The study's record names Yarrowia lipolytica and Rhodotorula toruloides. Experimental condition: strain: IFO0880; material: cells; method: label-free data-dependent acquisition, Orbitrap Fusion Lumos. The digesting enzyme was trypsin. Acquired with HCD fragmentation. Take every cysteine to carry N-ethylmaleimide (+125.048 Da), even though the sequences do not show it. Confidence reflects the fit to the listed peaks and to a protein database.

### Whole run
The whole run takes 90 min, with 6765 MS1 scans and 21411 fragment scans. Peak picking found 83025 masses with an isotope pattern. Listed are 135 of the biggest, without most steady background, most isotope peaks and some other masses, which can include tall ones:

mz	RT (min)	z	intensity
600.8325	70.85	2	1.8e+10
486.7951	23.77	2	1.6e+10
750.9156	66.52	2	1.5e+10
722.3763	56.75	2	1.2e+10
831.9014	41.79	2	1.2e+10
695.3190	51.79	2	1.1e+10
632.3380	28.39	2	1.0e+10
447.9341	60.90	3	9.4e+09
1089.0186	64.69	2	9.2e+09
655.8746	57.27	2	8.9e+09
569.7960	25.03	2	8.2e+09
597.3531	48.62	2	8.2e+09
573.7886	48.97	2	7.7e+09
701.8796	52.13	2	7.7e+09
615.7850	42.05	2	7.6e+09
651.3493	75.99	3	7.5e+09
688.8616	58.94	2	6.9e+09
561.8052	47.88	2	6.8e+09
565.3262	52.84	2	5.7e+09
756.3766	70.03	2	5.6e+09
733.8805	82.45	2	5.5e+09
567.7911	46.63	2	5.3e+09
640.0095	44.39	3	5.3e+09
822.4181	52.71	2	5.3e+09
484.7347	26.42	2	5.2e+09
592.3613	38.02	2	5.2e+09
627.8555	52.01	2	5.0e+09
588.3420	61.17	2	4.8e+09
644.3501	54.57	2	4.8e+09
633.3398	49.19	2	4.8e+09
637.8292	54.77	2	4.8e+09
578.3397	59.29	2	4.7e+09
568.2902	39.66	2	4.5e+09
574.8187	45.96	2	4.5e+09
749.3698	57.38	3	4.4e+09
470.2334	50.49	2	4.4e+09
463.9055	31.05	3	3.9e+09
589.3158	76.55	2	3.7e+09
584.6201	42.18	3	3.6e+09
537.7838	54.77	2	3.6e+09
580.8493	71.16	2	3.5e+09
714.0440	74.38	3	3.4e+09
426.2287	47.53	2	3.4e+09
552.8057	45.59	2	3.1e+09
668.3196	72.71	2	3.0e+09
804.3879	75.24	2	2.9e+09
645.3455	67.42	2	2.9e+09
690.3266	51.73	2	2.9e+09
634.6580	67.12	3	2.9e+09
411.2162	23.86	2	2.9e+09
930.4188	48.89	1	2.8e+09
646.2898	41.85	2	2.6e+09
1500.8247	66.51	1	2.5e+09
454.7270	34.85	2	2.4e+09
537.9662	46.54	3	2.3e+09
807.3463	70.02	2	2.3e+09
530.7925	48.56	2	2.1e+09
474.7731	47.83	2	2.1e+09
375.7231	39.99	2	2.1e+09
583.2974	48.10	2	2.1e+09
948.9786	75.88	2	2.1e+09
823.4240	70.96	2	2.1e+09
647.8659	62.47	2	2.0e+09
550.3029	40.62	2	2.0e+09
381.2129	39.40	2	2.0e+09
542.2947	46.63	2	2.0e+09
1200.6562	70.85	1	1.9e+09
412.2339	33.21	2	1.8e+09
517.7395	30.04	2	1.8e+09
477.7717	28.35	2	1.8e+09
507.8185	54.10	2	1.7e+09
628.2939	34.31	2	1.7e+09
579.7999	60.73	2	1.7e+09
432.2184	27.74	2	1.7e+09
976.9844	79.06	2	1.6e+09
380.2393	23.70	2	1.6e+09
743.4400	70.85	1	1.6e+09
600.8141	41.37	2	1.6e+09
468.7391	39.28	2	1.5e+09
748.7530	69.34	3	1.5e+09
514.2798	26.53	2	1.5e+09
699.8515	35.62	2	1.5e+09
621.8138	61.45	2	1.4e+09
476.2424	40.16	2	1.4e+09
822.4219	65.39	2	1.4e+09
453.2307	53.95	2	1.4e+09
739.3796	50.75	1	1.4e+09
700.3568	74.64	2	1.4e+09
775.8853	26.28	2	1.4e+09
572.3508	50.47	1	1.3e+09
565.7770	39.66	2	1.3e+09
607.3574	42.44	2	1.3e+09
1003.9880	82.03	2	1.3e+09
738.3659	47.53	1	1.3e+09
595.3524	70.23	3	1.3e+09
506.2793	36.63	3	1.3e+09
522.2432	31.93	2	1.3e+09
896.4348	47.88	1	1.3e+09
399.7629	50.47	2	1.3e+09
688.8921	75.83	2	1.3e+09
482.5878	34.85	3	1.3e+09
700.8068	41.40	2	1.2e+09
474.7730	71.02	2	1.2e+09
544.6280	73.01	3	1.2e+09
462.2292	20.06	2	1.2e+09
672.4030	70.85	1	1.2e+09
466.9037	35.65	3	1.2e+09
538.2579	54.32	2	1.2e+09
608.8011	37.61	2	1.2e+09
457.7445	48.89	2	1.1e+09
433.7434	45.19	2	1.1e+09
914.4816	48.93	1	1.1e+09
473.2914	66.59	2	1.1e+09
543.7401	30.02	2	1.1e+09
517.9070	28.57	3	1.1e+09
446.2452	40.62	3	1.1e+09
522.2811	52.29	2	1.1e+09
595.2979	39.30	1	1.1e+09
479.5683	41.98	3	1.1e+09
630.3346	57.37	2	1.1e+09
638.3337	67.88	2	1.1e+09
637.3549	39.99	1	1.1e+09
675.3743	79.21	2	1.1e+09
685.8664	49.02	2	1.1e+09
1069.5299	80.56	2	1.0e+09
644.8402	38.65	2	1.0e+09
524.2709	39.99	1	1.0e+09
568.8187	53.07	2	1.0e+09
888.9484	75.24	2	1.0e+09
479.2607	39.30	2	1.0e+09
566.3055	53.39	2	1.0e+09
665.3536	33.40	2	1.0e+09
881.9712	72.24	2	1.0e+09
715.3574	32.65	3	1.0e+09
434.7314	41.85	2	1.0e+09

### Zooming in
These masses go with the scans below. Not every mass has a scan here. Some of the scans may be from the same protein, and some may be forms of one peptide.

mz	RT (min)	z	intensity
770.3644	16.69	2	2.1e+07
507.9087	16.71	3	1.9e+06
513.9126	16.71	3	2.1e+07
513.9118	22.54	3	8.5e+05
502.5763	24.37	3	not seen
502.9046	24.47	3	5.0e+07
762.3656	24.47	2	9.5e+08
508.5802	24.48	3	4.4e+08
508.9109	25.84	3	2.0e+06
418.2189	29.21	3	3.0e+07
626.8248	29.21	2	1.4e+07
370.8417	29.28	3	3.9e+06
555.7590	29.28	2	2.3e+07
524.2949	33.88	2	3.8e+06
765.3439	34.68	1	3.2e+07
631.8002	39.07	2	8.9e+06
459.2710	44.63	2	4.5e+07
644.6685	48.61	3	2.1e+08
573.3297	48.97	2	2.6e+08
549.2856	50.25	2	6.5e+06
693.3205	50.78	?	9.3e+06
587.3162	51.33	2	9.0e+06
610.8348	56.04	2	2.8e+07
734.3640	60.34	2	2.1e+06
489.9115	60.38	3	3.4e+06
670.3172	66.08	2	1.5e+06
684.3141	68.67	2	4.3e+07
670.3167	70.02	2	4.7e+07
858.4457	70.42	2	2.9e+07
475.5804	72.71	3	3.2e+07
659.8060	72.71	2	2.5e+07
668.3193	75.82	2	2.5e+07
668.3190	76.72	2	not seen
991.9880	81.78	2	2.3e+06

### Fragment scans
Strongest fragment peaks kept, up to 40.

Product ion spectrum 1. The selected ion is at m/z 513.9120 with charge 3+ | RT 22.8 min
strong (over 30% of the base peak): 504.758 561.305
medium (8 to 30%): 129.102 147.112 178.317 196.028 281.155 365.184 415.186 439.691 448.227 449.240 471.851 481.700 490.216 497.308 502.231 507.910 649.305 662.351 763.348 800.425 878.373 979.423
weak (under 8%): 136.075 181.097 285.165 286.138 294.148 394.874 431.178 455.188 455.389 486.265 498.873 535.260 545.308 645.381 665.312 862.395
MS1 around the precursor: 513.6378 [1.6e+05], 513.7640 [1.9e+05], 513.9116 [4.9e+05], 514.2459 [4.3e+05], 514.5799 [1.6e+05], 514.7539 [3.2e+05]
Matched peaks:
129.102 → y1-H2O
136.075 → immonium Y
147.112 → y1
281.155 → y5++
285.165 → b2
294.148 → y2
365.184 → y3
431.178 → b7-NH3++
439.691 → b7++
448.227 → b3
481.700 → b8-NH3++
490.216 → b8++
497.308 → y5-CH4SO
507.910 → precursor-H2O+++
535.260 → b4
561.305 → y5
649.305 → b5
662.351 → y6
763.348 → b6
878.373 → b7
979.423 → b8
Proposed sequence: RQYSNNDTPVAM[Oxidation]K
Confidence in the match: 99%
Source protein: BY PROTMAP: gi|472582181|gb|EMS19877.1| elongation factor 1-gamma [Rhodosporidium toruloides NP11] gi|647399716|emb|CDR44662.1| RHTO0S09e07470g1_1 [Rhodosporidium toruloides] (FGENESH: predicted gene_11.39, A0A0K3CLU9)

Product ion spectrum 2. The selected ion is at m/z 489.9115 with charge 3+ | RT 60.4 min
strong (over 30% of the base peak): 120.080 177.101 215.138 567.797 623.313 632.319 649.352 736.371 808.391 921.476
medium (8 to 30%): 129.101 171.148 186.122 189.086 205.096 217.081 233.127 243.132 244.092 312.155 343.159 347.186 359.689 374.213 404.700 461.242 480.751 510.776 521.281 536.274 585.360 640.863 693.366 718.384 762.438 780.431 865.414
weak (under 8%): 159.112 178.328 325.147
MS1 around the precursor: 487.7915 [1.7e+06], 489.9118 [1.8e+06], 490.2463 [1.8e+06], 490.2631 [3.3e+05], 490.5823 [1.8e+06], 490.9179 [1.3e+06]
Matched peaks:
120.080 → immonium F
129.101 → y1-H2O
177.101 → a2
205.096 → b2
244.092 → internal EN
325.147 → internal ENV-H2O
343.159 → internal ENV
347.186 → y5++
404.700 → y6++
461.242 → y7++
510.776 → y8++
567.797 → y9++
623.313 → y10-H2O++
632.319 → y10++
693.366 → y5
808.391 → y6
921.476 → y7
Proposed sequence: GFENVLDAEW[Trp->Kynurenin]RK
Confidence in the match: 85%
Close rivals: something unlisted - 15%
Source protein: BY PROTMAP: gi|472582181|gb|EMS19877.1| elongation factor 1-gamma [Rhodosporidium toruloides NP11] gi|647399716|emb|CDR44662.1| RHTO0S09e07470g1_1 [Rhodosporidium toruloides] (FGENESH: predicted gene_11.39, A0A0K3CLU9)

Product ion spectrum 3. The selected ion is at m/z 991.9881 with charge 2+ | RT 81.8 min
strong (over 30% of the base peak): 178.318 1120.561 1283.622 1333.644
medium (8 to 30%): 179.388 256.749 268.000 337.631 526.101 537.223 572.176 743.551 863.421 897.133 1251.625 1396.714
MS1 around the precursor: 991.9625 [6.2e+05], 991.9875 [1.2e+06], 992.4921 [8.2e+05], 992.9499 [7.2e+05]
Matched peaks:
863.421 → b8
1120.561 → b11
1283.622 → y11
1396.714 → y12
Proposed sequence: VEEASALYGSLAEYDPIR
Confidence in the match: 60%
Close rivals: something unlisted - 40%
Source protein: Protein farnesyltransferase/geranylgeranyltransferase type-1 subunit alpha (FGENESH: predicted gene_2.132, A0A0K3C8X1), if the peptide is right

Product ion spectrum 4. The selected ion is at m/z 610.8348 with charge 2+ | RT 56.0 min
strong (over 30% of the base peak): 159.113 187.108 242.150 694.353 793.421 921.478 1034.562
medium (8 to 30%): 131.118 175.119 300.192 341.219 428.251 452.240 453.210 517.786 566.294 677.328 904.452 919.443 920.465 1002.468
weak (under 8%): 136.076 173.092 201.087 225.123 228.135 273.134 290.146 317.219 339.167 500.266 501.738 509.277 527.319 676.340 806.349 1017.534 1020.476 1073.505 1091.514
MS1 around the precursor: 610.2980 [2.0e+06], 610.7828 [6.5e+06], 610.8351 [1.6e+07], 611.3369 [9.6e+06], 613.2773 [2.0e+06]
Matched peaks:
136.076 → immonium Y
159.113 → a2
175.119 → y1
187.108 → b2
228.135 → internal QV
242.150 → internal LQ
290.146 → y2
300.192 → b3
339.167 → y5-NH3++
341.219 → internal VLQ
428.251 → b4
452.240 → y7-H2O++
453.210 → y3
509.277 → y8-NH3++
517.786 → y8++
527.319 → b5
566.294 → y4
676.340 → y5-H2O
677.328 → y5-NH3
694.353 → y5
793.421 → y6
904.452 → y7-NH3
921.478 → y7
1017.534 → y8-NH3
1034.562 → y8
Proposed sequence: SVLQVQIYDR
Confidence in the match: 99%
Source protein: AGC/Akt protein kinase (FGENESH: predicted gene_6.376, A0A0K3CF61)

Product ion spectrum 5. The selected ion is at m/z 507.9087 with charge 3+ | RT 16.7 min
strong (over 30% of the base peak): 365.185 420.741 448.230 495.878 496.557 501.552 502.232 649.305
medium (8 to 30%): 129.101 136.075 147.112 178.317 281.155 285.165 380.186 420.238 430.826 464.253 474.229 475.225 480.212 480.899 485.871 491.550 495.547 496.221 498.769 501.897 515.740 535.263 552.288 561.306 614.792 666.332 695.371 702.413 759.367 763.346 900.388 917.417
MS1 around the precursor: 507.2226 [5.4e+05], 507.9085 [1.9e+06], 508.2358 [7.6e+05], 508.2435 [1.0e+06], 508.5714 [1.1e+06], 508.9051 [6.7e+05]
Compared with scan 1, the neutral mass is about 18.01 Da lighter. Recurring here: that scan's b3, b4, b5, b6, y1, y3, y5 and y5++.
Matched peaks:
129.101 → y1-H2O
136.075 → immonium Y
147.112 → y1
281.155 → y5++
285.165 → b2
365.185 → y3
380.186 → y7++
420.238 → a3
448.230 → b3
464.253 → y4
501.897 → precursor-H2O+++
502.232 → precursor-NH3+++
535.263 → b4
561.306 → y5
614.792 → b11++
649.305 → b5
695.371 → y7-CH4SO
759.367 → y7
763.346 → b6
Proposed sequence: RQYSNNDT[Dehydrated]PVAM[Oxidation]K
Confidence in the match: 50%
Close rivals: RQYSNND[Dehydrated]TPVAM[Oxidation]K - 40%
Source protein: BY PROTMAP: gi|472582181|gb|EMS19877.1| elongation factor 1-gamma [Rhodosporidium toruloides NP11] gi|647399716|emb|CDR44662.1| RHTO0S09e07470g1_1 [Rhodosporidium toruloides] (FGENESH: predicted gene_11.39, A0A0K3CLU9)

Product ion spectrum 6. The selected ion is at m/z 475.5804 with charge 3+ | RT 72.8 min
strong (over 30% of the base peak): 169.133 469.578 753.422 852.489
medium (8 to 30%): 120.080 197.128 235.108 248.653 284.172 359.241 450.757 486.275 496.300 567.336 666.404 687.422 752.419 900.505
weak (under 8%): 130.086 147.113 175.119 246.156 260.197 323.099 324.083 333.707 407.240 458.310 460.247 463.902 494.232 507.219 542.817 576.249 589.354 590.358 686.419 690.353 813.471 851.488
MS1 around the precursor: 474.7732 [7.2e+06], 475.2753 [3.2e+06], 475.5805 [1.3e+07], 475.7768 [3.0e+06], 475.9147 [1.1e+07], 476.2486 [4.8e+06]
Matched peaks: nothing assigned
Proposed sequence: unknown

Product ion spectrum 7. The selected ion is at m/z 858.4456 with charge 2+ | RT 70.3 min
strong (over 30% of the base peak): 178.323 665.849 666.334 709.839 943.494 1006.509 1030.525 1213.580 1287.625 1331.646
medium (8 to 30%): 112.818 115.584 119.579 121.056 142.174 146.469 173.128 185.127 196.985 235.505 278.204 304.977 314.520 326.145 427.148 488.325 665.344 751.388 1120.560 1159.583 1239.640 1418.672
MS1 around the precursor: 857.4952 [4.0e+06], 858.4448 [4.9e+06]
Matched peaks:
185.127 → b2
326.145 → internal PNN
666.334 → y11++
709.839 → y12++
751.388 → y5
1006.509 → y8
1120.560 → y9
1331.646 → y11
1418.672 → y12
Proposed sequence: LAISPNNPSAWNYLR
Confidence in the match: 90%
Source protein: Protein farnesyltransferase/geranylgeranyltransferase type-1 subunit alpha (FGENESH: predicted gene_2.132, A0A0K3C8X1)

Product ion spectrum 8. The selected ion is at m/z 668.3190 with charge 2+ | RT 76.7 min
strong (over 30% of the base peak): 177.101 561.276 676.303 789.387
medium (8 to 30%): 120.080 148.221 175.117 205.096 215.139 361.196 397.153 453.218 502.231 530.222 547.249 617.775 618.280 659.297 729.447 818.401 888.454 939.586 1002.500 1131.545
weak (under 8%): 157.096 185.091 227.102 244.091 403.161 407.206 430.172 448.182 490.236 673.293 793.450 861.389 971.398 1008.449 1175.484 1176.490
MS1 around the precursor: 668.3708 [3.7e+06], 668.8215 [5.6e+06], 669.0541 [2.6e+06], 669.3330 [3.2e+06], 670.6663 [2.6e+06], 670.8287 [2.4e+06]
Relative to scan 2, the neutral mass is about 132.09 Da lighter. The peaks in common include that scan's b2. Moved by the same mass: scan 2's y5 to 561.276 (y4 here), y6 to 676.303 (y5 here), y7 to 789.387 (y6 here).
Matched peaks:
120.080 → immonium F
175.117 → y1
177.101 → a2
205.096 → b2
244.091 → internal EN
361.196 → y2
430.172 → b4-H2O
448.182 → b4
490.236 → y3
530.222 → b5-NH3
547.249 → b5
561.276 → y4
676.303 → y5
789.387 → y6
888.454 → y7
1002.500 → y8
1131.545 → y9
Proposed sequence: GFENVLDAEWR
Confidence in the match: 99%
Source protein: BY PROTMAP: gi|472582181|gb|EMS19877.1| elongation factor 1-gamma [Rhodosporidium toruloides NP11] gi|647399716|emb|CDR44662.1| RHTO0S09e07470g1_1 [Rhodosporidium toruloides] (FGENESH: predicted gene_11.39, A0A0K3CLU9)

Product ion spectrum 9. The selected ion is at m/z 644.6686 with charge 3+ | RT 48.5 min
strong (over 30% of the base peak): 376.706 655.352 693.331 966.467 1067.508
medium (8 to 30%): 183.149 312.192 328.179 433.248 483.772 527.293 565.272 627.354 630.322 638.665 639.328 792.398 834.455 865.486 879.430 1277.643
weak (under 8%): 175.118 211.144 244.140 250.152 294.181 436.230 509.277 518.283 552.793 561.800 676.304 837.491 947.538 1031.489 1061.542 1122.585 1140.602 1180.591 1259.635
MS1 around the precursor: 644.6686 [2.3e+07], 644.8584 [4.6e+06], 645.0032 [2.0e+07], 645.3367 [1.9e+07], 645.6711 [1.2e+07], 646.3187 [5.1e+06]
Matched peaks:
175.118 → y1
183.149 → internal PL-CO
211.144 → internal PL
244.140 → b2
294.181 → internal PLT-H2O
312.192 → internal PLT
328.179 → b6++
376.706 → b7++
433.248 → b8++
436.230 → y3
483.772 → b9++
509.277 → b5-H2O
518.283 → b10-H2O++
527.293 → b5
561.800 → b11-H2O++
565.272 → y4
627.354 → a6
630.322 → y11-H2O++
638.665 → precursor-H2O+++
639.328 → y11++
655.352 → b6
676.304 → y5-NH3
693.331 → y5
792.398 → y6
837.491 → a8
865.486 → b8
879.430 → y7
966.467 → y8
1067.508 → y9
1122.585 → b11-H2O
1140.602 → b11
1180.591 → y10
1259.635 → y11-H2O
1277.643 → y11
Proposed sequence: SRPSVQPLTSSVQENFR
Confidence in the match: 99%
Source protein: AGC/Akt protein kinase (FGENESH: predicted gene_6.376, A0A0K3CF61)

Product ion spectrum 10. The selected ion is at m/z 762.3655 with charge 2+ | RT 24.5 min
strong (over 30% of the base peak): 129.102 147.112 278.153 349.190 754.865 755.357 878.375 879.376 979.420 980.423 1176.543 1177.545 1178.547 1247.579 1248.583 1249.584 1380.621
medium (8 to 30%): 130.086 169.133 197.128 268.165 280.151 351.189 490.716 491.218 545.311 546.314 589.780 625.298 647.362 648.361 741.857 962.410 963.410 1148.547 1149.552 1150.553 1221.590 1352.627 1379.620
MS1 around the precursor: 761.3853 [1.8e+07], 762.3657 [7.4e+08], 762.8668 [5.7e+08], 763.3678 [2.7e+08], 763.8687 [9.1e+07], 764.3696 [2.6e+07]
Against scan 1, this peptide measures about 16.00 Da lighter. Shared peaks include scan 1's b7, b8 and y1. Moved by the same mass: scan 1's y2 to 278.153, y3 to 349.190, y5 to 545.311.
Matched peaks:
129.102 → y1-H2O
130.086 → y1-NH3
147.112 → y1
278.153 → y2
349.190 → y3
545.311 → y5
878.375 → b7
979.420 → b8
Proposed sequence: RQYSNNDTPVAMK
Confidence in the match: 90%
Source protein: BY PROTMAP: gi|472582181|gb|EMS19877.1| elongation factor 1-gamma [Rhodosporidium toruloides NP11] gi|647399716|emb|CDR44662.1| RHTO0S09e07470g1_1 [Rhodosporidium toruloides] (FGENESH: predicted gene_11.39, A0A0K3CLU9)

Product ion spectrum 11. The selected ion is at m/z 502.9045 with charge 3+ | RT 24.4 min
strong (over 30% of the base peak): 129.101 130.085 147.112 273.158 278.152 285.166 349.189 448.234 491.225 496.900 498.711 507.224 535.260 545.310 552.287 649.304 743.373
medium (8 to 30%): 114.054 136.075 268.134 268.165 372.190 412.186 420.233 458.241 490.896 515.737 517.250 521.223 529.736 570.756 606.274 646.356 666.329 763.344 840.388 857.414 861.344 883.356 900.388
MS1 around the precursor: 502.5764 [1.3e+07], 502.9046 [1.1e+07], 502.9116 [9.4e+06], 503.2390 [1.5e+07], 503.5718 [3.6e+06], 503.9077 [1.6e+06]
Compared with scan 10, the neutral mass is about 17.02 Da lighter. The peaks in common include that scan's y1, y2, y3 and y5. Moved by the same mass: scan 10's b7 to 861.344.
Matched peaks:
129.101 → y1-H2O
130.085 → y1-NH3
136.075 → immonium Y
147.112 → y1
268.134 → b4++
268.165 → internal PVA
273.158 → y5++
278.152 → y2
285.166 → b2
349.189 → y3
372.190 → y7-H2O++
420.233 → a3
496.900 → precursor-H2O+++
517.250 → b4-H2O
521.223 → b9-H2O++
535.260 → b4
545.310 → y5
570.756 → b10-H2O++
606.274 → b11-H2O++
646.356 → y6
649.304 → b5
743.373 → y7-H2O
840.388 → y8-H2O
861.344 → b7
Proposed sequence: RQYSNN[Ammonia-loss]DTPVAMK
Confidence in the match: 70%
Close rivals: something unlisted - 30%
Source protein: BY PROTMAP: gi|472582181|gb|EMS19877.1| elongation factor 1-gamma [Rhodosporidium toruloides NP11] gi|647399716|emb|CDR44662.1| RHTO0S09e07470g1_1 [Rhodosporidium toruloides] (FGENESH: predicted gene_11.39, A0A0K3CLU9), if the peptide is right

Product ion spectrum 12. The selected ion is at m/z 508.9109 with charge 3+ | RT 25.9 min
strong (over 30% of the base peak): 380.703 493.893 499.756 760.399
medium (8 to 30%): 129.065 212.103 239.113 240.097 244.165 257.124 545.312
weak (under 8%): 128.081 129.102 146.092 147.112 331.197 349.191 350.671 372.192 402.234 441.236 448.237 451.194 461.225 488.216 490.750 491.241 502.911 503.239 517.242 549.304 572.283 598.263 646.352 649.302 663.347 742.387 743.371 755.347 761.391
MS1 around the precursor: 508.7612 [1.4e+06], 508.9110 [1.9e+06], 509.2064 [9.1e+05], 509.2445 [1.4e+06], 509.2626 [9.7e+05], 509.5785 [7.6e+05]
Matched peaks:
129.102 → y1-H2O
147.112 → y1
349.191 → y3
372.192 → y7-H2O++
448.237 → b3
502.911 → precursor-NH3+++
517.242 → b4-H2O
545.312 → y5
646.352 → y6
649.302 → b5
743.371 → y7-H2O
761.391 → y7
Proposed sequence: RQYSNNDTPVAMK at M+1
Confidence in the match: 35%
Close rivals: RQYSNN[Deamidated]DTPVAMK - 35%; something unlisted - 30%
Source protein: BY PROTMAP: gi|472582181|gb|EMS19877.1| elongation factor 1-gamma [Rhodosporidium toruloides NP11] gi|647399716|emb|CDR44662.1| RHTO0S09e07470g1_1 [Rhodosporidium toruloides] (FGENESH: predicted gene_11.39, A0A0K3CLU9), if the peptide is right

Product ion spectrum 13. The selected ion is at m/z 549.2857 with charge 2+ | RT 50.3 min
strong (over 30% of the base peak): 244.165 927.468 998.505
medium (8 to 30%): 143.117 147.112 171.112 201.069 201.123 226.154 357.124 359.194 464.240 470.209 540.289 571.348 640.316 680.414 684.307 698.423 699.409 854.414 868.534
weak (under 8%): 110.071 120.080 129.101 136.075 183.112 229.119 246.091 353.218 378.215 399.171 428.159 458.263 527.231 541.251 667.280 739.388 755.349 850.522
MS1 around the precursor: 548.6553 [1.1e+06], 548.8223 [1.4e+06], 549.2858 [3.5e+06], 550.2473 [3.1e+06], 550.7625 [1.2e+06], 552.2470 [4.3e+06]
Matched peaks:
143.117 → a2
147.112 → y1
171.112 → b2
226.154 → y2-H2O
244.165 → y2
357.124 → internal CQ
359.194 → y3
399.171 → b3
428.159 → internal ACQ
458.263 → y4
464.240 → y7++
470.209 → internal CQL
527.231 → b4
540.289 → precursor-H2O++
571.348 → y5
640.316 → b5
699.409 → y6
739.388 → b6
854.414 → b7
927.468 → y7
998.505 → y8
Proposed sequence: VACQLVDPK
Confidence in the match: 99%
Source protein: Cohesin-associated protein Pds5 (AAT19DRAFT_9437, A0A2T0A261)

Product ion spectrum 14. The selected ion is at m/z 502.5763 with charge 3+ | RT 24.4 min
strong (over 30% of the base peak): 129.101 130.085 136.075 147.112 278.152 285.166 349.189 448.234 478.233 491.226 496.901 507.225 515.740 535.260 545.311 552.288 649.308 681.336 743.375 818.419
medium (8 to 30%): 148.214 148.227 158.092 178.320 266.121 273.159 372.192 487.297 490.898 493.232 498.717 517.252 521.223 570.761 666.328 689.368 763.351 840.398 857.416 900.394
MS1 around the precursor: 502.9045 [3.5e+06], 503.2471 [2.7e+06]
Compared with scan 10, the neutral mass is about 18.01 Da lighter. Shared peaks include that scan's y1, y2, y3 and y5.
Matched peaks:
129.101 → y1-H2O
130.085 → y1-NH3
136.075 → immonium Y
147.112 → y1
273.159 → y5++
278.152 → y2
285.166 → b2
349.189 → y3
372.192 → y7++
448.234 → b3
496.901 → precursor-NH3+++
517.252 → b4-H2O
521.223 → b9-NH3++
535.260 → b4
545.311 → y5
570.761 → b10-NH3++
649.308 → b5
743.375 → y7
763.351 → b6
840.398 → y8-NH3
857.416 → y8
Proposed sequence: RQYSNNDT[Dehydrated]PVAMK
Confidence in the match: 50%
Close rivals: RQYSNND[Dehydrated]TPVAMK - 40%
Source protein: BY PROTMAP: gi|472582181|gb|EMS19877.1| elongation factor 1-gamma [Rhodosporidium toruloides NP11] gi|647399716|emb|CDR44662.1| RHTO0S09e07470g1_1 [Rhodosporidium toruloides] (FGENESH: predicted gene_11.39, A0A0K3CLU9)

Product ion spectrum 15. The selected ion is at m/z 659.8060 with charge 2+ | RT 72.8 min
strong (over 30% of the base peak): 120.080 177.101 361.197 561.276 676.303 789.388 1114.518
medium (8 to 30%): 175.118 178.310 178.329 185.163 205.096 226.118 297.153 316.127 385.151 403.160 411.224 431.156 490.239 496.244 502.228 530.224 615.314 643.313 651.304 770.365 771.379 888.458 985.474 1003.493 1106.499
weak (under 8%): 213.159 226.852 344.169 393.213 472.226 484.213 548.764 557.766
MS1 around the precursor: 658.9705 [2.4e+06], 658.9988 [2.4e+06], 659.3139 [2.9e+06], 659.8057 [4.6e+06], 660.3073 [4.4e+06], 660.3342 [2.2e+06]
Against scan 8, this peptide measures about 17.03 Da lighter. Recurring here: that scan's b2, y1, y2, y3, y4, y5, y6 and y7. Shifted by that mass: scan 8's b4 to 431.156, b5 to 530.224, y8 to 985.474, y9 to 1114.518.
Matched peaks:
120.080 → immonium F
175.118 → y1
177.101 → a2
185.163 → internal VL-CO
205.096 → b2
213.159 → internal VL
316.127 → b3-H2O
344.169 → y2-NH3
361.197 → y2
403.160 → a4
431.156 → b4
472.226 → y3-H2O
490.239 → y3
502.228 → a5
530.224 → b5
557.766 → y9++
561.276 → y4
615.314 → a6
643.313 → b6
676.303 → y5
771.379 → y6-H2O
789.388 → y6
888.458 → y7
985.474 → y8
1114.518 → y9
Proposed sequence: GFEN[Ammonia-loss]VLDAEWR
Confidence in the match: 75%
Close rivals: something unlisted - 25%
Source protein: BY PROTMAP: gi|472582181|gb|EMS19877.1| elongation factor 1-gamma [Rhodosporidium toruloides NP11] gi|647399716|emb|CDR44662.1| RHTO0S09e07470g1_1 [Rhodosporidium toruloides] (FGENESH: predicted gene_11.39, A0A0K3CLU9), if the peptide is right

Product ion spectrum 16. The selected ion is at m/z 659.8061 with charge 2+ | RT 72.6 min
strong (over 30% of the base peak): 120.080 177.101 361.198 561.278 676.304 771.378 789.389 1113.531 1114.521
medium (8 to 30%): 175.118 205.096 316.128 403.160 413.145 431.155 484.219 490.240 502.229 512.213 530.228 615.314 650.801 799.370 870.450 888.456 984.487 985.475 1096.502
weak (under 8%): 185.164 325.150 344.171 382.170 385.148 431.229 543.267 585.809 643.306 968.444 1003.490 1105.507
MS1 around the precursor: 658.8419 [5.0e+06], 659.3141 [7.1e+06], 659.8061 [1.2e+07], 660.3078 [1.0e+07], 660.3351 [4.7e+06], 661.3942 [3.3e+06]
Relative to scan 8, this peptide measures about 17.03 Da lighter. Recurring here: scan 8's b2, y1, y2, y3, y4, y5, y6 and y7. Moved by the same mass: scan 8's b4 to 431.155, b5 to 530.228, y8 to 985.475, y9 to 1114.521.
Matched peaks:
120.080 → immonium F
175.118 → y1
177.101 → a2
205.096 → b2
316.128 → b3-H2O
344.171 → y2-NH3
361.198 → y2
403.160 → a4
413.145 → b4-H2O
431.155 → b4
490.240 → y3
502.229 → a5
512.213 → b5-H2O
530.228 → b5
543.267 → y4-H2O
561.278 → y4
615.314 → a6
643.306 → b6
650.801 → precursor-H2O++
676.304 → y5
771.378 → y6-H2O
789.389 → y6
870.450 → y7-H2O
888.456 → y7
968.444 → y8-NH3
985.475 → y8
1096.502 → y9-H2O
1114.521 → y9
Proposed sequence: GFEN[Ammonia-loss]VLDAEWR
Confidence in the match: 75%
Close rivals: something unlisted - 25%
Source protein: BY PROTMAP: gi|472582181|gb|EMS19877.1| elongation factor 1-gamma [Rhodosporidium toruloides NP11] gi|647399716|emb|CDR44662.1| RHTO0S09e07470g1_1 [Rhodosporidium toruloides] (FGENESH: predicted gene_11.39, A0A0K3CLU9), if the peptide is right

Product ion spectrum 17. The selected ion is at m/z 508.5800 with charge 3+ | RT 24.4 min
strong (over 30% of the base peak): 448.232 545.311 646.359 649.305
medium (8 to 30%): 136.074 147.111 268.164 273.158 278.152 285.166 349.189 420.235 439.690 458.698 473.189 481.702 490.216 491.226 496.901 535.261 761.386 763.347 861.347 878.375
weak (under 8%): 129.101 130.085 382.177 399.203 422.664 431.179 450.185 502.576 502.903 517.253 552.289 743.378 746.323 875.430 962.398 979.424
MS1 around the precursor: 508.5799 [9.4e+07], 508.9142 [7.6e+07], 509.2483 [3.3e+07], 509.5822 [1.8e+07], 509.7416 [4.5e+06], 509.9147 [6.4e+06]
Same neutral mass as scan 10, at another charge and at about the same time. The peaks in common include scan 10's b7, b8, y1, y2, y3 and y5.
Matched peaks:
129.101 → y1-H2O
130.085 → y1-NH3
136.074 → immonium Y
147.111 → y1
268.164 → internal PVA
273.158 → y5++
278.152 → y2
285.166 → b2
349.189 → y3
382.177 → b6++
399.203 → internal PVAM
420.235 → a3
431.179 → b7-NH3++
439.690 → b7++
448.232 → b3
481.702 → b8-NH3++
490.216 → b8++
502.576 → precursor-H2O+++
502.903 → precursor-NH3+++
517.253 → b4-H2O
535.261 → b4
545.311 → y5
646.359 → y6
649.305 → b5
743.378 → y7-H2O
746.323 → b6-NH3
761.386 → y7
763.347 → b6
861.347 → b7-NH3
875.430 → y8
878.375 → b7
962.398 → b8-NH3
979.424 → b8
Proposed sequence: RQYSNNDTPVAMK
Confidence in the match: 99%
Source protein: BY PROTMAP: gi|472582181|gb|EMS19877.1| elongation factor 1-gamma [Rhodosporidium toruloides NP11] gi|647399716|emb|CDR44662.1| RHTO0S09e07470g1_1 [Rhodosporidium toruloides] (FGENESH: predicted gene_11.39, A0A0K3CLU9)

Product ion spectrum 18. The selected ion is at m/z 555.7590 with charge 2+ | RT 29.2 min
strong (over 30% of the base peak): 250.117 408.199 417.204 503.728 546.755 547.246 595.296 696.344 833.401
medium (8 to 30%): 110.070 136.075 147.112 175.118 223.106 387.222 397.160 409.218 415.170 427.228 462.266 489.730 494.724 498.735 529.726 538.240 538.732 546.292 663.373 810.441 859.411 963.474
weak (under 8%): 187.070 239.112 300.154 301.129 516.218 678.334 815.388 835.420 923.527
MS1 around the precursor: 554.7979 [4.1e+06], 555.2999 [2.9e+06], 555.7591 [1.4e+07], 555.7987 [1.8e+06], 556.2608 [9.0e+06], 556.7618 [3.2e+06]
Matched peaks:
110.070 → immonium H
136.075 → immonium Y
175.118 → y1
239.112 → internal HT
250.117 → a2
301.129 → internal YH
397.160 → b3-H2O
408.199 → y6-H2O++
409.218 → y3
415.170 → b3
417.204 → y6++
489.730 → y7-H2O++
498.735 → y7++
516.218 → b4
546.755 → precursor-H2O++
547.246 → precursor-NH3++
595.296 → y4
678.334 → y5-H2O
696.344 → y5
815.388 → y6-H2O
833.401 → y6
Proposed sequence: NYHTWAYR
Confidence in the match: 99%
Source protein: Protein farnesyltransferase/geranylgeranyltransferase type-1 subunit alpha (FGENESH: predicted gene_2.132, A0A0K3C8X1)

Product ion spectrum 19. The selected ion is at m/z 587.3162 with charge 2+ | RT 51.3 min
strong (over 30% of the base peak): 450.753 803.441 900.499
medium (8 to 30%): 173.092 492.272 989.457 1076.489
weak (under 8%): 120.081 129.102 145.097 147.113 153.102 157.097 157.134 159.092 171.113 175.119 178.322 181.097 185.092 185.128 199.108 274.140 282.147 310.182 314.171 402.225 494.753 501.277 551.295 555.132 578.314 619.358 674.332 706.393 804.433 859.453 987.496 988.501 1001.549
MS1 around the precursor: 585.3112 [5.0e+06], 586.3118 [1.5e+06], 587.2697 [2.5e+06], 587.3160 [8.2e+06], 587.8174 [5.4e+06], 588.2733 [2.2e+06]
Matched peaks:
120.081 → immonium F
145.097 → a2
157.097 → internal PS-CO
171.113 → internal TP-CO
173.092 → b2
175.119 → y1
181.097 → internal TP-H2O
185.092 → internal PS
199.108 → internal TP
274.140 → b3
282.147 → internal PPS
310.182 → y5++
402.225 → y7++
450.753 → y8++
492.272 → y9-H2O++
501.277 → y9++
578.314 → precursor-H2O++
619.358 → y5
706.393 → y6
803.441 → y7
900.499 → y8
1001.549 → y9
Proposed sequence: TATPPSPSIFR
Confidence in the match: 95%
Source protein: CLASP N-terminal domain-containing protein (FGENESH: predicted gene_1.386, A0A0K3C7R7)

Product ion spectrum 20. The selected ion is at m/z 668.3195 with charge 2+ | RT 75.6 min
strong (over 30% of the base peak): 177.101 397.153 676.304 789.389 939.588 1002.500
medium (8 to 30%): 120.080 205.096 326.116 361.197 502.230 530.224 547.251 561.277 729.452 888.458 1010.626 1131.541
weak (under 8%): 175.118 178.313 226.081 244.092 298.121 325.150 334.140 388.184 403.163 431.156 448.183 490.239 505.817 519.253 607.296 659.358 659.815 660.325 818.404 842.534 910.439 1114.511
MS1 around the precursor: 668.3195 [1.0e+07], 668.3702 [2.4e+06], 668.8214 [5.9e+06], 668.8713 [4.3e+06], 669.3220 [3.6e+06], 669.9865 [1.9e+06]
The same precursor as scan 8. The peaks in common include scan 8's y2, y3, y4, y5, y6, y7, y8 and y9.
Matched peaks:
120.080 → immonium F
175.118 → y1
177.101 → a2
205.096 → b2
226.081 → internal EN-H2O
244.092 → internal EN
334.140 → b3
361.197 → y2
431.156 → b4-NH3
448.183 → b4
490.239 → y3
519.253 → a5
530.224 → b5-NH3
547.251 → b5
561.277 → y4
676.304 → y5
789.389 → y6
888.458 → y7
1002.500 → y8
1114.511 → y9-NH3
1131.541 → y9
Proposed sequence: GFENVLDAEWR
Confidence in the match: 99%
Source protein: BY PROTMAP: gi|472582181|gb|EMS19877.1| elongation factor 1-gamma [Rhodosporidium toruloides NP11] gi|647399716|emb|CDR44662.1| RHTO0S09e07470g1_1 [Rhodosporidium toruloides] (FGENESH: predicted gene_11.39, A0A0K3CLU9)

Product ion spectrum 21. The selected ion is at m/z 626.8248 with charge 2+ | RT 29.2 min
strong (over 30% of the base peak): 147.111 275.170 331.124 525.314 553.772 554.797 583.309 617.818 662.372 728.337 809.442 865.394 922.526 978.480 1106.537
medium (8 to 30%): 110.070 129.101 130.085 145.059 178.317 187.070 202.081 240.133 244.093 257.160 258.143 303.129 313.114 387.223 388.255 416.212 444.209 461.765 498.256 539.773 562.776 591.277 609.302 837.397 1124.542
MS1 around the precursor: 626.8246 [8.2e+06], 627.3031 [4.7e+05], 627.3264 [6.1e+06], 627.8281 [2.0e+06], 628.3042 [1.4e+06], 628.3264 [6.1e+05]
Matched peaks:
110.070 → immonium H
129.101 → y1-H2O
130.085 → y1-NH3
145.059 → b2
147.111 → y1
187.070 → internal GE
202.081 → b3
244.093 → internal GGE
257.160 → y2-H2O
258.143 → y2-NH3
275.170 → y2
303.129 → a4
313.114 → b4-H2O
331.124 → b4
388.255 → y3
416.212 → a5
444.209 → b5
461.765 → y7++
525.314 → y4
553.772 → b10++
554.797 → y9++
583.309 → y10++
591.277 → b6
617.818 → precursor-H2O++
662.372 → y5
728.337 → b7
809.442 → y6
837.397 → a8
865.394 → b8
922.526 → y7
978.480 → b9
1106.537 → b10
Proposed sequence: SGGELFHHLQK
Confidence in the match: 99%
Source protein: AGC/Akt protein kinase (FGENESH: predicted gene_6.376, A0A0K3CF61)

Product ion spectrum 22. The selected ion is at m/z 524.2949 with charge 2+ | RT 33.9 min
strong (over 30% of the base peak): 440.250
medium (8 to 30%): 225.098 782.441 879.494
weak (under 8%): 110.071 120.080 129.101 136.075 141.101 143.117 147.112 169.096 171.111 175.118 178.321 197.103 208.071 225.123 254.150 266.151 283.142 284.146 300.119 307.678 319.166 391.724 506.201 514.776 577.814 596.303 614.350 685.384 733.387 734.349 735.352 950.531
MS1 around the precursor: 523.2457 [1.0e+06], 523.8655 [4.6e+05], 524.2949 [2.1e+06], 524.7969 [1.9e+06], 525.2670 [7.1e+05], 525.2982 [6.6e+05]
Matched peaks:
129.101 → y1-H2O
141.101 → a2
147.112 → y1
169.096 → b2
266.151 → b3
307.678 → y6++
391.724 → y8++
440.250 → y9++
614.350 → y6
685.384 → y7
782.441 → y8
879.494 → y9
950.531 → y10
Proposed sequence: PAPPAPVVGDK
Confidence in the match: 99%
Source protein: CLASP N-terminal domain-containing protein (FGENESH: predicted gene_1.386, A0A0K3C7R7)

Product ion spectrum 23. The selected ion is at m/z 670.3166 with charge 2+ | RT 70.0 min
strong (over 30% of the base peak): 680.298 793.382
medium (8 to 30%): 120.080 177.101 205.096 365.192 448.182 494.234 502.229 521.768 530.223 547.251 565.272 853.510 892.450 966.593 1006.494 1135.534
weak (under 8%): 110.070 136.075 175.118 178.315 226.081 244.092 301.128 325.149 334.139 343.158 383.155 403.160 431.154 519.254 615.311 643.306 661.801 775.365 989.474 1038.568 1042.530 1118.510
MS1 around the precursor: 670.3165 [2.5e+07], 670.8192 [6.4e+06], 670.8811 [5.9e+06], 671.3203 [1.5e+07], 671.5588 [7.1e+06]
Against scan 20, the neutral mass is about 3.99 Da heavier. The peaks in common include scan 20's b2, b3, b4, b5 and y1. Moved by the same mass: scan 20's y2 to 365.192, y3 to 494.234, y4 to 565.272, y5 to 680.298, y6 to 793.382.
Matched peaks:
120.080 → immonium F
175.118 → y1
177.101 → a2
205.096 → b2
226.081 → internal EN-H2O
244.092 → internal EN
325.149 → internal ENV-H2O
334.139 → b3
343.158 → internal ENV
365.192 → y2
431.154 → b4-NH3
448.182 → b4
494.234 → y3
519.254 → a5
530.223 → b5-NH3
547.251 → b5
565.272 → y4
643.306 → b6-NH3
661.801 → precursor-NH3++
680.298 → y5
775.365 → b7
793.382 → y6
892.450 → y7
989.474 → y8-NH3
1006.494 → y8
1118.510 → y9-NH3
1135.534 → y9
Proposed sequence: GFENVLDAEW[Trp->Kynurenin]R
Confidence in the match: 90%
Source protein: BY PROTMAP: gi|472582181|gb|EMS19877.1| elongation factor 1-gamma [Rhodosporidium toruloides NP11] gi|647399716|emb|CDR44662.1| RHTO0S09e07470g1_1 [Rhodosporidium toruloides] (FGENESH: predicted gene_11.39, A0A0K3CLU9)

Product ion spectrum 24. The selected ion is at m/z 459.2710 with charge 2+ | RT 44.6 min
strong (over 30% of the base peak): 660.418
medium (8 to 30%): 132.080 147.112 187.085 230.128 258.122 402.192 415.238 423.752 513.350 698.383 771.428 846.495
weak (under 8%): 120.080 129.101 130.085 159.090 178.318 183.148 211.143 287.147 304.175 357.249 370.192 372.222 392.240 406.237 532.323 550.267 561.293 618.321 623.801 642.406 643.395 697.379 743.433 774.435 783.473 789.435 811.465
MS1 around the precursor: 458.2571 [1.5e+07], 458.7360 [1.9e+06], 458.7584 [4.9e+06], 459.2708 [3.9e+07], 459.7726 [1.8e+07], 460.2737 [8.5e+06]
Matched peaks:
120.080 → immonium F
129.101 → y1-H2O
130.085 → y1-NH3
147.112 → y1
159.090 → immonium W
183.148 → internal PL-CO
211.143 → internal PL
230.128 → a2
258.122 → b2
304.175 → internal FR
357.249 → y3
415.238 → y6-NH3++
423.752 → y6++
513.350 → y4
561.293 → b4
643.395 → y5-NH3
660.418 → y5
743.433 → a6
771.428 → b6
846.495 → y6
Proposed sequence: AWFRPLK
Confidence in the match: 99%
Source protein: BY PROTMAP: gi|472582181|gb|EMS19877.1| elongation factor 1-gamma [Rhodosporidium toruloides NP11] gi|647399716|emb|CDR44662.1| RHTO0S09e07470g1_1 [Rhodosporidium toruloides] (FGENESH: predicted gene_11.39, A0A0K3CLU9)

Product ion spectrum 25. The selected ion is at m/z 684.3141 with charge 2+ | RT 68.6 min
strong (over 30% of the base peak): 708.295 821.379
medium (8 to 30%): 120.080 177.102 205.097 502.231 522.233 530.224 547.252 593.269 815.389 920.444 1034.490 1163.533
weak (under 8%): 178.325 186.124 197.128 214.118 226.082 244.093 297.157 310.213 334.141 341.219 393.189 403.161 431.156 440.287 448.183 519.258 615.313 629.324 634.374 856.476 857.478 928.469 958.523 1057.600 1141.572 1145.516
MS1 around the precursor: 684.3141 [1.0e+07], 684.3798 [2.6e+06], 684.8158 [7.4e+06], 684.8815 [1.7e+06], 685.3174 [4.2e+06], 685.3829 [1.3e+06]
Compared with scan 20, this peptide measures about 31.99 Da heavier. The peaks in common include scan 20's b2, b3, b4 and b5. Moved by the same mass: scan 20's y2 to 393.189, y3 to 522.233, y4 to 593.269, y5 to 708.295, y6 to 821.379.
Matched peaks:
120.080 → immonium F
177.102 → a2
186.124 → internal NV-CO
205.097 → b2
214.118 → internal NV
226.082 → internal EN-H2O
244.093 → internal EN
334.141 → b3
393.189 → y2
431.156 → b4-NH3
448.183 → b4
519.258 → a5
522.233 → y3
530.224 → b5-NH3
547.252 → b5
593.269 → y4
708.295 → y5
821.379 → y6
920.444 → y7
1034.490 → y8
1145.516 → y9-H2O
1163.533 → y9
Proposed sequence: GFENVLDAEW[Dioxidation]R
Confidence in the match: 90%
Source protein: BY PROTMAP: gi|472582181|gb|EMS19877.1| elongation factor 1-gamma [Rhodosporidium toruloides NP11] gi|647399716|emb|CDR44662.1| RHTO0S09e07470g1_1 [Rhodosporidium toruloides] (FGENESH: predicted gene_11.39, A0A0K3CLU9)

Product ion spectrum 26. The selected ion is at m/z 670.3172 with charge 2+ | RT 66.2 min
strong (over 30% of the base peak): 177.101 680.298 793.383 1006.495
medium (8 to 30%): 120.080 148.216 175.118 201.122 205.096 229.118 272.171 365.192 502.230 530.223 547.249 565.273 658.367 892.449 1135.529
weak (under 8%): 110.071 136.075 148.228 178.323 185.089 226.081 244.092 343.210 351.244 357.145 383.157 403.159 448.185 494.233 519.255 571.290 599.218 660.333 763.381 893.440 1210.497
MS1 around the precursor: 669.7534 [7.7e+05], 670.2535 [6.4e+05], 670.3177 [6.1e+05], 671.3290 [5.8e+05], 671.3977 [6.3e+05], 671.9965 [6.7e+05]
Same precursor as scan 23, but 4 min earlier. Shared peaks include scan 23's y2, y3, y4, y5, y6, y7, y8 and y9.
Matched peaks:
120.080 → immonium F
175.118 → y1
177.101 → a2
201.122 → internal LD-CO
205.096 → b2
226.081 → internal EN-H2O
229.118 → internal LD
244.092 → internal EN
365.192 → y2
448.185 → b4
494.233 → y3
519.255 → a5
530.223 → b5-NH3
547.249 → b5
565.273 → y4
660.333 → b6
680.298 → y5
793.383 → y6
892.449 → y7
1006.495 → y8
1135.529 → y9
Proposed sequence: GFENVLDAEW[Trp->Kynurenin]R
Confidence in the match: 90%
Source protein: BY PROTMAP: gi|472582181|gb|EMS19877.1| elongation factor 1-gamma [Rhodosporidium toruloides NP11] gi|647399716|emb|CDR44662.1| RHTO0S09e07470g1_1 [Rhodosporidium toruloides] (FGENESH: predicted gene_11.39, A0A0K3CLU9)

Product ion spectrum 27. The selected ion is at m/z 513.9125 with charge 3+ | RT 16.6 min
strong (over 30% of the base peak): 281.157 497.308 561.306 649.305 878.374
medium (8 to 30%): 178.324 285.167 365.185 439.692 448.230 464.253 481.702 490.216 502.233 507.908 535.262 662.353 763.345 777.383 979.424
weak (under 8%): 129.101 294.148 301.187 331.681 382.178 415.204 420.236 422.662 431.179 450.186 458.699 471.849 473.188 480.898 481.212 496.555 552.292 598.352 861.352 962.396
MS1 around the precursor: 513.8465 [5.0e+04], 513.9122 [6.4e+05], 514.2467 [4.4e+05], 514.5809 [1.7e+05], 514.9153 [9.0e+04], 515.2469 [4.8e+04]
Same precursor as scan 1, but 6 min earlier. Shared peaks include that scan's b7++, b8, b8++, y2, y3, y5, y5++ and y6.
Matched peaks:
129.101 → y1-H2O
281.157 → y5++
285.167 → b2
294.148 → y2
301.187 → y3-CH4SO
331.681 → y6++
365.185 → y3
382.178 → b6++
415.204 → internal PVAM[Oxidation]
420.236 → a3
431.179 → b7-NH3++
439.692 → b7++
448.230 → b3
464.253 → y4
481.212 → b8-H2O++
481.702 → b8-NH3++
490.216 → b8++
497.308 → y5-CH4SO
507.908 → precursor-H2O+++
535.262 → b4
561.306 → y5
598.352 → y6-CH4SO
649.305 → b5
662.353 → y6
763.345 → b6
777.383 → y7
861.352 → b7-NH3
878.374 → b7
962.396 → b8-NH3
979.424 → b8
Proposed sequence: RQYSNNDTPVAM[Oxidation]K
Confidence in the match: 99%
Source protein: BY PROTMAP: gi|472582181|gb|EMS19877.1| elongation factor 1-gamma [Rhodosporidium toruloides NP11] gi|647399716|emb|CDR44662.1| RHTO0S09e07470g1_1 [Rhodosporidium toruloides] (FGENESH: predicted gene_11.39, A0A0K3CLU9)

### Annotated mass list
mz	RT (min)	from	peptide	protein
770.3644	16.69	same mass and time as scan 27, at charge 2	RQYSNNDTPVAM[Oxidation]K	BY PROTMAP: gi|472582181|gb|EMS19877.1| elongation factor 1-gamma [Rhodosporidium toruloides NP11] gi|647399716|emb|CDR44662.1| RHTO0S09e07470g1_1 [Rhodosporidium toruloides] (A0A0K3CLU9)
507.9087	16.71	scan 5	RQYSNNDT[Dehydrated]PVAM[Oxidation]K (site uncertain)	BY PROTMAP: gi|472582181|gb|EMS19877.1| elongation factor 1-gamma [Rhodosporidium toruloides NP11] gi|647399716|emb|CDR44662.1| RHTO0S09e07470g1_1 [Rhodosporidium toruloides] (A0A0K3CLU9)
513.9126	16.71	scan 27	RQYSNNDTPVAM[Oxidation]K	BY PROTMAP: gi|472582181|gb|EMS19877.1| elongation factor 1-gamma [Rhodosporidium toruloides NP11] gi|647399716|emb|CDR44662.1| RHTO0S09e07470g1_1 [Rhodosporidium toruloides] (A0A0K3CLU9)
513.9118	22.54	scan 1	RQYSNNDTPVAM[Oxidation]K	BY PROTMAP: gi|472582181|gb|EMS19877.1| elongation factor 1-gamma [Rhodosporidium toruloides NP11] gi|647399716|emb|CDR44662.1| RHTO0S09e07470g1_1 [Rhodosporidium toruloides] (A0A0K3CLU9)
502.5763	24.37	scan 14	RQYSNNDT[Dehydrated]PVAMK (site uncertain)	BY PROTMAP: gi|472582181|gb|EMS19877.1| elongation factor 1-gamma [Rhodosporidium toruloides NP11] gi|647399716|emb|CDR44662.1| RHTO0S09e07470g1_1 [Rhodosporidium toruloides] (A0A0K3CLU9)
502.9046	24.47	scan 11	RQYSNN[Ammonia-loss]DTPVAMK (uncertain)	BY PROTMAP: gi|472582181|gb|EMS19877.1| elongation factor 1-gamma [Rhodosporidium toruloides NP11] gi|647399716|emb|CDR44662.1| RHTO0S09e07470g1_1 [Rhodosporidium toruloides] (A0A0K3CLU9), if the peptide is right
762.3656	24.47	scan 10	RQYSNNDTPVAMK	BY PROTMAP: gi|472582181|gb|EMS19877.1| elongation factor 1-gamma [Rhodosporidium toruloides NP11] gi|647399716|emb|CDR44662.1| RHTO0S09e07470g1_1 [Rhodosporidium toruloides] (A0A0K3CLU9)
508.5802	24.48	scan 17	RQYSNNDTPVAMK	BY PROTMAP: gi|472582181|gb|EMS19877.1| elongation factor 1-gamma [Rhodosporidium toruloides NP11] gi|647399716|emb|CDR44662.1| RHTO0S09e07470g1_1 [Rhodosporidium toruloides] (A0A0K3CLU9)
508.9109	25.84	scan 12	RQYSNNDTPVAMK at M+1 (only a guess)	BY PROTMAP: gi|472582181|gb|EMS19877.1| elongation factor 1-gamma [Rhodosporidium toruloides NP11] gi|647399716|emb|CDR44662.1| RHTO0S09e07470g1_1 [Rhodosporidium toruloides] (A0A0K3CLU9), if the peptide is right
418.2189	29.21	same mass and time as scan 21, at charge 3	SGGELFHHLQK	AGC/Akt protein kinase (A0A0K3CF61)
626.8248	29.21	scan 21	SGGELFHHLQK	AGC/Akt protein kinase (A0A0K3CF61)
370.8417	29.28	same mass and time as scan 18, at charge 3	NYHTWAYR	Protein farnesyltransferase/geranylgeranyltransferase type-1 subunit alpha (A0A0K3C8X1)
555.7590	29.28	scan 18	NYHTWAYR	Protein farnesyltransferase/geranylgeranyltransferase type-1 subunit alpha (A0A0K3C8X1)
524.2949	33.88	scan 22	PAPPAPVVGDK	CLASP N-terminal domain-containing protein (A0A0K3C7R7)
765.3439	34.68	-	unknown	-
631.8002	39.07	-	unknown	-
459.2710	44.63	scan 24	AWFRPLK	BY PROTMAP: gi|472582181|gb|EMS19877.1| elongation factor 1-gamma [Rhodosporidium toruloides NP11] gi|647399716|emb|CDR44662.1| RHTO0S09e07470g1_1 [Rhodosporidium toruloides] (A0A0K3CLU9)
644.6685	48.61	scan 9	SRPSVQPLTSSVQENFR	AGC/Akt protein kinase (A0A0K3CF61)
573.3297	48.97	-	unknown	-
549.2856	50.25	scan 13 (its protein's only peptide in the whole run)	VACQLVDPK	Cohesin-associated protein Pds5 (A0A2T0A261) (rests on one peptide)
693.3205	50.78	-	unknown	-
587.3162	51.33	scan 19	TATPPSPSIFR	CLASP N-terminal domain-containing protein (A0A0K3C7R7)
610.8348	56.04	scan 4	SVLQVQIYDR	AGC/Akt protein kinase (A0A0K3CF61)
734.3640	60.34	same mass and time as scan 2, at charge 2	GFENVLDAEW[Trp->Kynurenin]RK	BY PROTMAP: gi|472582181|gb|EMS19877.1| elongation factor 1-gamma [Rhodosporidium toruloides NP11] gi|647399716|emb|CDR44662.1| RHTO0S09e07470g1_1 [Rhodosporidium toruloides] (A0A0K3CLU9)
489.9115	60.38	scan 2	GFENVLDAEW[Trp->Kynurenin]RK	BY PROTMAP: gi|472582181|gb|EMS19877.1| elongation factor 1-gamma [Rhodosporidium toruloides NP11] gi|647399716|emb|CDR44662.1| RHTO0S09e07470g1_1 [Rhodosporidium toruloides] (A0A0K3CLU9)
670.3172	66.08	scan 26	GFENVLDAEW[Trp->Kynurenin]R	BY PROTMAP: gi|472582181|gb|EMS19877.1| elongation factor 1-gamma [Rhodosporidium toruloides NP11] gi|647399716|emb|CDR44662.1| RHTO0S09e07470g1_1 [Rhodosporidium toruloides] (A0A0K3CLU9)
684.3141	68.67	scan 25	GFENVLDAEW[Dioxidation]R	BY PROTMAP: gi|472582181|gb|EMS19877.1| elongation factor 1-gamma [Rhodosporidium toruloides NP11] gi|647399716|emb|CDR44662.1| RHTO0S09e07470g1_1 [Rhodosporidium toruloides] (A0A0K3CLU9)
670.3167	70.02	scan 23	GFENVLDAEW[Trp->Kynurenin]R	BY PROTMAP: gi|472582181|gb|EMS19877.1| elongation factor 1-gamma [Rhodosporidium toruloides NP11] gi|647399716|emb|CDR44662.1| RHTO0S09e07470g1_1 [Rhodosporidium toruloides] (A0A0K3CLU9)
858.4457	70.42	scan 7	LAISPNNPSAWNYLR	Protein farnesyltransferase/geranylgeranyltransferase type-1 subunit alpha (A0A0K3C8X1)
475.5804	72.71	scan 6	unknown	-
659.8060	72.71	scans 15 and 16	GFEN[Ammonia-loss]VLDAEWR (uncertain)	BY PROTMAP: gi|472582181|gb|EMS19877.1| elongation factor 1-gamma [Rhodosporidium toruloides NP11] gi|647399716|emb|CDR44662.1| RHTO0S09e07470g1_1 [Rhodosporidium toruloides] (A0A0K3CLU9), if the peptide is right
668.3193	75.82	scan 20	GFENVLDAEWR	BY PROTMAP: gi|472582181|gb|EMS19877.1| elongation factor 1-gamma [Rhodosporidium toruloides NP11] gi|647399716|emb|CDR44662.1| RHTO0S09e07470g1_1 [Rhodosporidium toruloides] (A0A0K3CLU9)
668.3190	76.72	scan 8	GFENVLDAEWR	BY PROTMAP: gi|472582181|gb|EMS19877.1| elongation factor 1-gamma [Rhodosporidium toruloides NP11] gi|647399716|emb|CDR44662.1| RHTO0S09e07470g1_1 [Rhodosporidium toruloides] (A0A0K3CLU9)
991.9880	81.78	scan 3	VEEASALYGSLAEYDPIR (uncertain)	Protein farnesyltransferase/geranylgeranyltransferase type-1 subunit alpha (A0A0K3C8X1), if the peptide is right

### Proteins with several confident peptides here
- Scans 1, 2, 5, 8, 10, 14, 17, 20, 23, 24, 25, 26 and 27: 4 peptides of BY PROTMAP: gi|472582181|gb|EMS19877.1| elongation factor 1-gamma [Rhodosporidium toruloides NP11] gi|647399716|emb|CDR44662.1| RHTO0S09e07470g1_1 [Rhodosporidium toruloides] (FGENESH: predicted gene_11.39, A0A0K3CLU9). These scans cover residues 112-118, 171-182 and 275-287 of its 410 residues. Scans 11, 12, 15 and 16 may belong here too.
- Scans 4, 9 and 21: 3 peptides of AGC/Akt protein kinase (FGENESH: predicted gene_6.376, A0A0K3CF61). These scans cover residues 322-331, 476-486 and 740-756 of its 815 residues.
- Scans 7 and 18: 2 peptides of Protein farnesyltransferase/geranylgeranyltransferase type-1 subunit alpha (FGENESH: predicted gene_2.132, A0A0K3C8X1). These scans cover residues 147-154 and 234-248 of its 367 residues. Scan 3 may belong here too.
- Scans 19 and 22: 2 peptides of CLASP N-terminal domain-containing protein (FGENESH: predicted gene_1.386, A0A0K3C7R7). These scans cover residues 546-556 and 975-985 of its 1398 residues.